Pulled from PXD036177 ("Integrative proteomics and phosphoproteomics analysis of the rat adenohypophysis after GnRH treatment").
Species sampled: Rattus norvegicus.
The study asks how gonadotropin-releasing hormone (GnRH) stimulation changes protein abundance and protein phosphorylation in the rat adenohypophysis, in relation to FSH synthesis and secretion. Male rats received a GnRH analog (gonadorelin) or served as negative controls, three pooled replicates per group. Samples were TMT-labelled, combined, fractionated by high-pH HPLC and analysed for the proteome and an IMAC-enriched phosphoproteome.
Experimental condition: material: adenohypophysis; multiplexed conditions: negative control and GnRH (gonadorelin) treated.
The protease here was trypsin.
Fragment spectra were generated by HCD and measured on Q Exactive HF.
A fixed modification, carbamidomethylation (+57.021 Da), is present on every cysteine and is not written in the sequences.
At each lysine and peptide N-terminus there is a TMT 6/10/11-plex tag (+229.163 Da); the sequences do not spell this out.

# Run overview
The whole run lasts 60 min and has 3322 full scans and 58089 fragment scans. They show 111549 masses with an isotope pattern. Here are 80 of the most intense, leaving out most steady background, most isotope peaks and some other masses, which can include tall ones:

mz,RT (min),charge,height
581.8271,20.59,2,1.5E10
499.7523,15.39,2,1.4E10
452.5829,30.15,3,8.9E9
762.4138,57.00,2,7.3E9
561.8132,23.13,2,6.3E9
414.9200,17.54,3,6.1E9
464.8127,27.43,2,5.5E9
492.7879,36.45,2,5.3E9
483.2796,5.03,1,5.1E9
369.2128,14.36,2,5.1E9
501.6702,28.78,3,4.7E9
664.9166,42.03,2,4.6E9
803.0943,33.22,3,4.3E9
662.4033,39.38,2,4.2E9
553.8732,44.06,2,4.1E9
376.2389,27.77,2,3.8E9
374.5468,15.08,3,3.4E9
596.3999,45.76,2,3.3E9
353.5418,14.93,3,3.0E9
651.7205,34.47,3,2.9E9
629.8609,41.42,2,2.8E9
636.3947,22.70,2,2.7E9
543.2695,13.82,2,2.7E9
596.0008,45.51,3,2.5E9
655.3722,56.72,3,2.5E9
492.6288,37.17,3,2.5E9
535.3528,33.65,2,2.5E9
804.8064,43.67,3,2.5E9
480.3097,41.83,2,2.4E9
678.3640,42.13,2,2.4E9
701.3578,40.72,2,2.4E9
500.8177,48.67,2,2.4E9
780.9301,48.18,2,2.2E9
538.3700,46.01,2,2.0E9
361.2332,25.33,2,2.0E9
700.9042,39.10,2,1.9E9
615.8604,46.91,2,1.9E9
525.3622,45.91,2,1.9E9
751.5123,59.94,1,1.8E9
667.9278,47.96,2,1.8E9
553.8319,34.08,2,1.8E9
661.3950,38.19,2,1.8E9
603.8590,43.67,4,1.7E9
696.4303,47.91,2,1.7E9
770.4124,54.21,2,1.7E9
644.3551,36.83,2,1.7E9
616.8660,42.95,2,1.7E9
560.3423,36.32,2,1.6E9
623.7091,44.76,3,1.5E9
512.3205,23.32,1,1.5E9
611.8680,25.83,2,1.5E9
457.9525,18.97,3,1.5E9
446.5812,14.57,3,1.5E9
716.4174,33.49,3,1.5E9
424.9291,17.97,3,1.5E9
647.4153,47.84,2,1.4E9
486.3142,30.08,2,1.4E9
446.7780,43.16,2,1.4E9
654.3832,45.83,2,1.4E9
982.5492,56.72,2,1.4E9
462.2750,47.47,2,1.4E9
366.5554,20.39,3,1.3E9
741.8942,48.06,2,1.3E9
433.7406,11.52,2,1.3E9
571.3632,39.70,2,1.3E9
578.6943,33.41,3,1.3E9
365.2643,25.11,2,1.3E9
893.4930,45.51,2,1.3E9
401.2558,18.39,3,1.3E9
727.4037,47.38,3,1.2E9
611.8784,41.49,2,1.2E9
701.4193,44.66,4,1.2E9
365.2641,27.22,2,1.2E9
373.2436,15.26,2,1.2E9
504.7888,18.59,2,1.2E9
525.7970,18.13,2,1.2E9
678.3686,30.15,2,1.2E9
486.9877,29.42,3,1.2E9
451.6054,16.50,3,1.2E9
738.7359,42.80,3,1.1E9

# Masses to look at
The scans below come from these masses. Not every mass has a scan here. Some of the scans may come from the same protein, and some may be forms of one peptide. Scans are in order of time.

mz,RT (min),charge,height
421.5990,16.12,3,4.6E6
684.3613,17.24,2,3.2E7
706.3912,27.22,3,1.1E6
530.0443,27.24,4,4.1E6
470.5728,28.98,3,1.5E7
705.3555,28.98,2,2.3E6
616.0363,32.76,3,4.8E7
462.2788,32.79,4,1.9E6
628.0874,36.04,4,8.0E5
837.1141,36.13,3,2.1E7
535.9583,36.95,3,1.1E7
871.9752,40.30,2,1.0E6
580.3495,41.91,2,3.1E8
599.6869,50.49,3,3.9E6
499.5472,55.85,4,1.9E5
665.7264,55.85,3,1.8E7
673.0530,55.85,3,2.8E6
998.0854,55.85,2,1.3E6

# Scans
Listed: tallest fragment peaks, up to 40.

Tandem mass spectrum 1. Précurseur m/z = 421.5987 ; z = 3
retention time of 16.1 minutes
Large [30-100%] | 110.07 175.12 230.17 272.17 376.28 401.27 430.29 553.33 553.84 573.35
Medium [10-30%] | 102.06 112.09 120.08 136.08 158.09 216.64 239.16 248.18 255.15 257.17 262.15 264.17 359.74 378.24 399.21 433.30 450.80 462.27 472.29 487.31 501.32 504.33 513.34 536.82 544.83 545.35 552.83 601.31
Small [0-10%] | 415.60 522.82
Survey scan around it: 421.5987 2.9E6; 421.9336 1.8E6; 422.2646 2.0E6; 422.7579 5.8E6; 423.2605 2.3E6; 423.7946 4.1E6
Interpreted peaks: 175.12 y1 +R, 262.15 y2 +S, 462.27 y4 +VT, 401.27 b3^2+ +KVD, 450.80 b4^2+ +V, 501.32 b5^2+ +T, 158.09 y1-17, 415.60 precursor-18^3+, 112.09 imm. R-17, 230.17 whole tag
Sequence: KVDVTSR 0.98
Source protein: Endophilin-A1 (Sh3gl2, O35179)

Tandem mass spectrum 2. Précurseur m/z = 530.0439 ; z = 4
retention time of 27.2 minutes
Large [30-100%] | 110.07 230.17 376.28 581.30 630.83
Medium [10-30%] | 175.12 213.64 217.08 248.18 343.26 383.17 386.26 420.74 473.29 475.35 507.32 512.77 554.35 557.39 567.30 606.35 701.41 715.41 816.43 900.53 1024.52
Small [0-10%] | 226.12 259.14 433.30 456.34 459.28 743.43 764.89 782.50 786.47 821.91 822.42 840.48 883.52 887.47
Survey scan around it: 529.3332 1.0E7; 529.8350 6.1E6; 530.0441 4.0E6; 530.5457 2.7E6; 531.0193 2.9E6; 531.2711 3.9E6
Interpreted peaks: 376.28 y1 +K, 475.35 y2 +V, 386.26 b2 +VG, 473.29 b3 +S, 701.41 b5 +LD, 816.43 b6 +N(+0.98), 887.47 b7 +A, 1024.52 b8 +H, 512.77 b8^2+, 581.30 b9^2+ +H, 630.83 b10^2+ +V, 764.89 b14^2+, 821.91 b15^2+ +N, 743.43 y6-17, 840.48 y7-17, 420.74 y7-17^2+, 383.17 internal PGGGN, 110.07 imm. H, 230.17 whole tag
Sequence: VGSLDN(+0.98)AHHVPGGGNVK 0.99
Source protein: Microtubule-associated protein 2 (Map2, P15146)

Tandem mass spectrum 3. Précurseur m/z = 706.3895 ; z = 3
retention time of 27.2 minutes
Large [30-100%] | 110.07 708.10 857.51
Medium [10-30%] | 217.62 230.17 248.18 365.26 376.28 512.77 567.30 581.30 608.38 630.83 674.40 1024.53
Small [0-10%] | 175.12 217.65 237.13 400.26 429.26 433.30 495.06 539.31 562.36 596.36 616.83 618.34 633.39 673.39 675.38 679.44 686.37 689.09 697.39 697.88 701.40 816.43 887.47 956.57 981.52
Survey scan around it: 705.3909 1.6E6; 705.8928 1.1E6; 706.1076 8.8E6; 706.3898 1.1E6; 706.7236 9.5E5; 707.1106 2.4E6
Same neutral mass as scan 2, in a different charge state and at about the same time. Shared peaks include that scan's b5, b6, b7, b8, b8^2+, b9^2+, b10^2+ and y1.
Interpreted peaks: 376.28 y1 +K, 857.51 y7, 429.26 y7^2+, 956.57 y8 +V, 701.40 b5, 816.43 b6 +N(+0.98), 887.47 b7 +A, 1024.53 b8 +H, 512.77 b8^2+, 581.30 b9^2+ +H, 630.83 b10^2+ +V, 237.13 internal HV, 110.07 imm. H, 230.17 whole tag
Sequence: VGSLDN(+0.98)AHHVPGGGNVK 0.90
Source protein: Microtubule-associated protein 2 (Map2, P15146)

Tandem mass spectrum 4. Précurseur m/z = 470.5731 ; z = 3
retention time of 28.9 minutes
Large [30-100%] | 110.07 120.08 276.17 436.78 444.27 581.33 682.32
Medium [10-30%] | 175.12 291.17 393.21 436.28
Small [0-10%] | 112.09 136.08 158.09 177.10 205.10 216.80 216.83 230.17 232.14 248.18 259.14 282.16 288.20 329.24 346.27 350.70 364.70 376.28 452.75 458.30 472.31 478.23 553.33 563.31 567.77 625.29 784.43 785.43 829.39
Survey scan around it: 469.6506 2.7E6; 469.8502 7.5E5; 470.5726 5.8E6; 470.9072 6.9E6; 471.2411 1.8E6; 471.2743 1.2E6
Interpreted peaks: 175.12 y1 +R, 276.17 y2 +T, 478.23 y4 +SD, 625.29 y5 +F, 682.32 y6 +G, 829.39 y7 +F, 329.24 b1 +V, 444.27 b2 +D, 581.33 b3 +H, 291.17 b3^2+, 364.70 b4^2+ +F, 393.21 b5^2+ +G, 567.77 b8^2+ +FSD, 158.09 y1-17, 259.14 y2-17, 563.31 b3-18, 282.16 b3-18^2+, 553.33 a3, 177.10 internal FG-28, 205.10 internal FG, 110.07 imm. H, 112.09 imm. R-17, 120.08 imm. F, 230.17 whole tag
Sequence: VDHFGFSDTR 0.99
Source protein: Lysosomal Pro-X carboxypeptidase (Prcp, D4AA31)

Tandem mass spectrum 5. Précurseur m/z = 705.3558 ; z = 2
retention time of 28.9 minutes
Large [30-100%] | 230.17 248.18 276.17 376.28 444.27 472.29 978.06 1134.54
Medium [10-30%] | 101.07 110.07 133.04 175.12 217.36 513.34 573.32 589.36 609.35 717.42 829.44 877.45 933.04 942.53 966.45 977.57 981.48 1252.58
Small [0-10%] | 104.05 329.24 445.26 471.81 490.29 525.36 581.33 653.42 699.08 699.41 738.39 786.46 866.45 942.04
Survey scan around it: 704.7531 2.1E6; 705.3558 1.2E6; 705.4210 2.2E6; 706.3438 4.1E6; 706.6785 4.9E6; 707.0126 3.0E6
Same neutral mass as scan 4, in a different charge state and at about the same time. The peaks in common include scan 4's b1, b2, b3, y1 and y2.
Interpreted peaks: 175.12 y1 +R, 276.17 y2 +T, 966.45 y8, 329.24 b1 +V, 444.27 b2 +D, 581.33 b3 +H, 1134.54 b8, 110.07 imm. H, 230.17 whole tag
Sequence: VDHFGFSDTR 0.99
Source protein: Lysosomal Pro-X carboxypeptidase (Prcp, D4AA31)

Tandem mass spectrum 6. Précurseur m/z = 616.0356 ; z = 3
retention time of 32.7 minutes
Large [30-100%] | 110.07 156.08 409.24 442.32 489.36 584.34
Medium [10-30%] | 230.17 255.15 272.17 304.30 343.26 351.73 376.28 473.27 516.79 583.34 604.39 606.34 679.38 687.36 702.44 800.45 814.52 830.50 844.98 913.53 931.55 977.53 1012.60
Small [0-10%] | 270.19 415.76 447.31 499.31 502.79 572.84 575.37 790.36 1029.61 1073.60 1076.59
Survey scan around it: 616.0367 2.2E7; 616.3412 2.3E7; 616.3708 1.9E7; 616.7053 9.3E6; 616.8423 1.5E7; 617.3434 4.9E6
Interpreted peaks: 376.28 y1 +K, 489.36 y2 +I, 604.39 y3 +D, 814.52 y5 +PL, 1029.61 y7 +QS, 351.73 b2^2+ +KD, 409.24 b3^2+ +D, 473.27 b4^2+ +Q, 516.79 b5^2+ +S, 679.38 b8^2+ +PLD, 1012.60 y7-17, 800.45 b3-17, 230.17 whole tag
Sequence: KDDQSPLDIK 0.99
Source protein: Microtubule-associated protein 2 (Map2, P15146)
Further peaks fit a co-eluting peptide: LVPYQM(+15.99)VH [z=2] - 156.08 y1, 255.15 y2, 442.32 b2, 702.44 b4, 790.36 y6, 830.50 b5, 977.53 b6

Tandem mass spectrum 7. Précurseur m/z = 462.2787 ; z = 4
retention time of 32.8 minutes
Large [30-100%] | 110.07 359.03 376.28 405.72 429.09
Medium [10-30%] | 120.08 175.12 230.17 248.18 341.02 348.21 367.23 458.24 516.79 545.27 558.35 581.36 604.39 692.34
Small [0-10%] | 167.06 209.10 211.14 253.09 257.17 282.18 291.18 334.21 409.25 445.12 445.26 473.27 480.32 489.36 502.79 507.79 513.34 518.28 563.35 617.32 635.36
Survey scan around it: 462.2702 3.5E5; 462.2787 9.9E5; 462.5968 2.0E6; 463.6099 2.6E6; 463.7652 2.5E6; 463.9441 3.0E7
Same neutral mass as scan 6, at another charge and at about the same time. Shared peaks include that scan's b3^2+, b4^2+, b5^2+, y1, y2 and y3.
Interpreted peaks: 376.28 y1 +K, 489.36 y2 +I, 604.39 y3 +D, 409.25 b3^2+ +KDD, 473.27 b4^2+ +Q, 516.79 b5^2+ +S, 507.79 b5-18^2+, 230.17 whole tag
Sequence: KDDQSPLDIK 0.99
Source protein: Microtubule-associated protein 2 (Map2, P15146)

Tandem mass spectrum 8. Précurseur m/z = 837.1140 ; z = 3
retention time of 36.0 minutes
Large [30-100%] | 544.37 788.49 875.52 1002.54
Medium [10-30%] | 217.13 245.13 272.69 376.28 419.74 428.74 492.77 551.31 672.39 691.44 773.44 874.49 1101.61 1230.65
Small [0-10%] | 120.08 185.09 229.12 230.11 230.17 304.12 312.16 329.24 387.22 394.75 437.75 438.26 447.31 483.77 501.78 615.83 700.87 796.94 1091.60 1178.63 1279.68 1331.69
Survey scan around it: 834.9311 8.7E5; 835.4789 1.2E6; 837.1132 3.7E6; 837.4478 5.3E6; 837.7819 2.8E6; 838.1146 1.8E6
Interpreted peaks: 376.28 y1 +K, 447.31 y2 +A, 544.37 y3 +P, 272.69 y3^2+, 691.44 y4 +F, 788.49 y5 +P, 394.75 y5^2+, 875.52 y6 +S, 438.26 y6^2+, 1091.60 y8 +SE, 1178.63 y9 +S, 1279.68 y10 +T, 329.24 b1 +V, 672.39 b5, 773.44 b6 +T, 874.49 b7 +T, 1002.54 b8 +Q, 1101.61 b9 +V, 1230.65 b10 +E, 1331.69 b11 +T, 185.09 internal SP, 217.13 internal PF-28, 229.12 internal VE, 230.11 internal QT, 245.13 internal PF, 304.12 internal SSE, 120.08 imm. F, 230.17 whole tag
Sequence: VTGGQTTQVETSSESPFPAK 0.99
Source protein: Microtubule-associated protein 2 (Map2, P15146)

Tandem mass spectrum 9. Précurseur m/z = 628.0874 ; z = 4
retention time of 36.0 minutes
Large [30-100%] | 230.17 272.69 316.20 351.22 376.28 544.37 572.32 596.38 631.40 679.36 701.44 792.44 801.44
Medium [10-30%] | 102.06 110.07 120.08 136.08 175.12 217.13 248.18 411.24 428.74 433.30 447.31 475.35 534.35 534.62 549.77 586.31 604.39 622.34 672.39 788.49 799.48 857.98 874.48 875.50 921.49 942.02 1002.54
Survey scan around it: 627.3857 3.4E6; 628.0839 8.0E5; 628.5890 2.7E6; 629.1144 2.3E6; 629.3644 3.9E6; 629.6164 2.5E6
The same neutral mass as scan 8, at another charge and at about the same time. Shared peaks include that scan's b5, b7, b8, y1, y2, y3, y3^2+ and y5.
Interpreted peaks: 376.28 y1 +K, 447.31 y2 +A, 544.37 y3 +P, 272.69 y3^2+, 788.49 y5 +PF, 672.39 b5, 874.48 b7 +TT, 1002.54 b8 +Q, 102.06 imm. E, 120.08 imm. F, 230.17 whole tag
Sequence: VTGGQTTQVETSSESPFPAK 0.90
Source protein: Microtubule-associated protein 2 (Map2, P15146)

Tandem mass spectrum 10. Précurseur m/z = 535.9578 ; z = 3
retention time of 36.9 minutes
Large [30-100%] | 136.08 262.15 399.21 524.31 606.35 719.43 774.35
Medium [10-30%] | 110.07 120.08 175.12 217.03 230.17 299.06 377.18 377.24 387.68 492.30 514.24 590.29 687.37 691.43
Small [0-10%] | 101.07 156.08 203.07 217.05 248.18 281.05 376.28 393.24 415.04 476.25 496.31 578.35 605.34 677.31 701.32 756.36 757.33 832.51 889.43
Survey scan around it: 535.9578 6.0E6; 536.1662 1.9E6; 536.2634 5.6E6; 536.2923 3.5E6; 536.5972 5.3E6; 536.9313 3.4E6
Interpreted peaks: 175.12 y1 +R, 262.15 y2 +S, 399.21 y3 +H, 514.24 y4 +D, 677.31 y5 +Y, 774.35 y6 +P, 387.68 y6^2+, 393.24 b1 +Y, 492.30 b2 +V, 606.35 b3 +N, 719.43 b4 +L, 832.51 b5 +L, 757.33 y6-17, 578.35 a3, 691.43 a4, 110.07 imm. H, 136.08 imm. Y, 230.17 whole tag
Sequence: YVNLLPYDHSR 0.50; or YVNILPYDHSR 0.50
Mass alone cannot separate the I and L versions.
Source protein: Receptor-type tyrosine-protein phosphatase alpha (Ptpra, Q03348)
Further peaks fit a co-eluting peptide: FFYSDQNVDSR [z=3] - 377.18 y3, 476.25 y4, 524.31 b2, 590.29 y5, 687.37 b3, 889.43 b5

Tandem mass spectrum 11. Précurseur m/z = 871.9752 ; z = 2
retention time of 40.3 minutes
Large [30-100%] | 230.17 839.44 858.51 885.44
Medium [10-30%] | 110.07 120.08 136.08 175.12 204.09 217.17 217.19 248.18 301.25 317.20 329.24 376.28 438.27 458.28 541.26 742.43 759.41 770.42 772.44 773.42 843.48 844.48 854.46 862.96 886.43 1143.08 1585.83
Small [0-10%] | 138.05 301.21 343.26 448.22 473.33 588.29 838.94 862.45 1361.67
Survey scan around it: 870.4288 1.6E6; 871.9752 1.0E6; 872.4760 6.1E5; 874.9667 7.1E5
Interpreted peaks: 175.12 y1 +R, 858.51 y8, 301.21 b1 +A, 438.27 b2 +H, 885.44 b6, 862.96 precursor-18^2+, 110.07 imm. H, 120.08 imm. F, 230.17 whole tag
Sequence: AHNAFDPSSVLLSR 0.90
Source protein: Lysosomal Pro-X carboxypeptidase (Prcp, D4AA31)

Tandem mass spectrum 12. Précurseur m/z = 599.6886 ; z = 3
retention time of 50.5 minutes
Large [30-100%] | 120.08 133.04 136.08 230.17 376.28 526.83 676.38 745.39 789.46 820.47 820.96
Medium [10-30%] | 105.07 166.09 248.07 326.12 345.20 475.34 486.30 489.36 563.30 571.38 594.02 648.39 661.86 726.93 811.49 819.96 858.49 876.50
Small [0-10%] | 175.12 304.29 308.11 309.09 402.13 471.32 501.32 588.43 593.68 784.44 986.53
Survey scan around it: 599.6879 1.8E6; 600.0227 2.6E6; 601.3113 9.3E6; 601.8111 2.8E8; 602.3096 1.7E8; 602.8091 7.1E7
Interpreted peaks: nothing assigned
Sequence: none found

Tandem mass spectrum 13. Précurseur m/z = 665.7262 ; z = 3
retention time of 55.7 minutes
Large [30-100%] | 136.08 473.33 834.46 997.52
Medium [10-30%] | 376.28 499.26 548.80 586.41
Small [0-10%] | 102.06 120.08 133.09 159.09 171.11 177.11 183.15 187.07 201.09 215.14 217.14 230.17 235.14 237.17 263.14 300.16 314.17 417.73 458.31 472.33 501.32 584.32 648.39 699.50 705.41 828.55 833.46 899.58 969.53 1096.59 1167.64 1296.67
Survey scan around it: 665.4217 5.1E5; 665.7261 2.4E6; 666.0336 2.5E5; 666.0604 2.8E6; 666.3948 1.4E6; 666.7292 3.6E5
Interpreted peaks: 376.28 y1 +K, 473.33 y2 +P, 237.17 y2^2+, 586.41 y3 +L, 699.50 y4 +I, 828.55 y5 +E, 899.58 y6 +A, 501.32 b3 +LSA, 648.39 b4 +F, 705.41 b5 +G, 834.46 b6 +E, 997.52 b7 +Y, 1096.59 b8 +V, 1167.64 b9 +A, 1296.67 b10 +E, 969.53 a7, 171.11 internal VA, 187.07 internal GE, 201.09 internal AE, 235.14 internal YV-28, 263.14 internal YV, 300.16 internal VAE, 314.17 internal AEI, 102.06 imm. E, 120.08 imm. F, 136.08 imm. Y, 230.17 whole tag
Sequence: LSAFGEYVAEILPK 0.99
Source protein: NADH dehydrogenase [ubiquinone] iron-sulfur protein 3, mitochondrial (Ndufs3, D3ZG43)

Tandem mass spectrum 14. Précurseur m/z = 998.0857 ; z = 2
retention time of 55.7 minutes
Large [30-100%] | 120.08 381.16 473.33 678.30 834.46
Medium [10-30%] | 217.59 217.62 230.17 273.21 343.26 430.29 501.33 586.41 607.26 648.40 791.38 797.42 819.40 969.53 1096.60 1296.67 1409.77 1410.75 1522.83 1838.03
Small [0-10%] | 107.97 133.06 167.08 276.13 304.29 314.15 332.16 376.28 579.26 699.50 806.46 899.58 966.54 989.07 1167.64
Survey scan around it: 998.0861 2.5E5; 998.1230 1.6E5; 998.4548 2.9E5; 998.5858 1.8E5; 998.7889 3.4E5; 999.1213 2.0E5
The same neutral mass as scan 13, at another charge and at about the same time. Recurring here: scan 13's b8, b9, b10, y1, y2, y3, y4 and y6.
Interpreted peaks: 376.28 y1 +K, 473.33 y2 +P, 586.41 y3 +L, 699.50 y4 +I, 899.58 y6 +AE, 343.26 b1 +L, 430.29 b2 +S, 501.33 b3 +A, 648.40 b4 +F, 834.46 b6 +GE, 1096.60 b8 +YV, 1167.64 b9 +A, 1296.67 b10 +E, 1409.77 b11 +I, 1522.83 b12 +L, 806.46 a6, 989.07 precursor-18^2+, 276.13 internal AFG, 120.08 imm. F, 230.17 whole tag
Sequence: LSAFGEYVAEILPK 0.99
Source protein: NADH dehydrogenase [ubiquinone] iron-sulfur protein 3, mitochondrial (Ndufs3, D3ZG43)

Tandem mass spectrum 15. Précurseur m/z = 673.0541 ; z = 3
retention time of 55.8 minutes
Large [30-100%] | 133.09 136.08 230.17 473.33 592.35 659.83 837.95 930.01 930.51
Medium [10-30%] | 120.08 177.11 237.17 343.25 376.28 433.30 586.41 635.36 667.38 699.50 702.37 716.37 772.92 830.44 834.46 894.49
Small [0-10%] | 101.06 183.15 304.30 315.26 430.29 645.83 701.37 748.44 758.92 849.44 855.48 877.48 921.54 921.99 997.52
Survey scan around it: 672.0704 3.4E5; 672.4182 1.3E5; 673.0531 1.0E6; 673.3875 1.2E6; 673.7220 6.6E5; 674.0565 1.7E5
Relative to scan 14, this peptide measures about 21.98 Da heavier. Shared peaks include scan 14's b1, b2, b6, y1, y2, y3 and y4.
Interpreted peaks: 376.28 y1 +K, 473.33 y2 +P, 237.17 y2^2+, 586.41 y3 +L, 699.50 y4 +I, 592.35 y8^2+, 758.92 y11^2+ +FGE, 837.95 y13^2+ +SA, 343.25 b1 +L, 430.29 b2 +S, 834.46 b6, 997.52 b7 +Y, 315.26 a1, 667.38 precursor-17^3+, 120.08 imm. F, 136.08 imm. Y, 230.17 whole tag
Sequence: LSAFGEYVAEILPK with a sodium ion in place of a proton (+21.982 Da); the site is not settled 0.90
Source protein: NADH dehydrogenase [ubiquinone] iron-sulfur protein 3, mitochondrial (Ndufs3, D3ZG43)

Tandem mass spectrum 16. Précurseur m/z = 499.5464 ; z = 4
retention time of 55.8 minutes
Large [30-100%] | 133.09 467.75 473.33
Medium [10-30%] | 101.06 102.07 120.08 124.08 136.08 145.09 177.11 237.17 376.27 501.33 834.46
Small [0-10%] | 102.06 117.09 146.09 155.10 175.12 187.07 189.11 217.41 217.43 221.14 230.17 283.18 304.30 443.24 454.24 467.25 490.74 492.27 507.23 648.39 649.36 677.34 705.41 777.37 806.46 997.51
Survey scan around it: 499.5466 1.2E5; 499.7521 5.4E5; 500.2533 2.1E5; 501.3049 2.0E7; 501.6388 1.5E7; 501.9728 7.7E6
The same neutral mass as scan 13, at another charge and at about the same time. The peaks in common include that scan's b3, b4, b5, b6, b7, y1, y2 and y2^2+.
Interpreted peaks: 376.27 y1 +K, 473.33 y2 +P, 237.17 y2^2+, 501.33 b3 +LSA, 648.39 b4 +F, 705.41 b5 +G, 834.46 b6 +E, 997.51 b7 +Y, 806.46 a6, 102.06 imm. E, 120.08 imm. F, 136.08 imm. Y, 230.17 whole tag
Sequence: LSAFGEYVAEILPK 0.99
Source protein: NADH dehydrogenase [ubiquinone] iron-sulfur protein 3, mitochondrial (Ndufs3, D3ZG43)

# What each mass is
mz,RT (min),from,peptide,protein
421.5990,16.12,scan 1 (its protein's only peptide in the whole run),KVDVTSR,Sh3gl2 (rests on one peptide)
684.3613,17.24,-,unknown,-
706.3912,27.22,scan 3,VGSLDN(+0.98)AHHVPGGGNVK,Map2
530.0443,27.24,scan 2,VGSLDN(+0.98)AHHVPGGGNVK,Map2
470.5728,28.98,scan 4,VDHFGFSDTR,Prcp
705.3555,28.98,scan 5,VDHFGFSDTR,Prcp
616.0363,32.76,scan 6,KDDQSPLDIK,Map2
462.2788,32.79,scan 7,KDDQSPLDIK,Map2
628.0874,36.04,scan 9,VTGGQTTQVETSSESPFPAK,Map2
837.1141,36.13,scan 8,VTGGQTTQVETSSESPFPAK,Map2
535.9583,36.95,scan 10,YVNLLPYDHSR (I or L uncertain),Ptpra
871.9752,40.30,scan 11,AHNAFDPSSVLLSR,Prcp
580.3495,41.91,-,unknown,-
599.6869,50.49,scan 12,unknown,-
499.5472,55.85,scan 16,LSAFGEYVAEILPK,Ndufs3
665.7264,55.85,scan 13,LSAFGEYVAEILPK,Ndufs3
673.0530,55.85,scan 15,LSAFGEYVAEILPK with a sodium ion in place of a proton (+21.982 Da); the site is not settled,Ndufs3
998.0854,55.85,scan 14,LSAFGEYVAEILPK,Ndufs3

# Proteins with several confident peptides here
- Scans 2, 3, 6, 7, 8 and 9: 3 peptides of Microtubule-associated protein 2 (Map2, P15146). These scans cover residues 778-797, 1047-1056 and 1774-1790 of its 1861 residues.
- Scans 4, 5 and 11: 2 peptides of Lysosomal Pro-X carboxypeptidase (Prcp, D4AA31). These scans cover residues 54-63 and 458-471 of its 493 residues.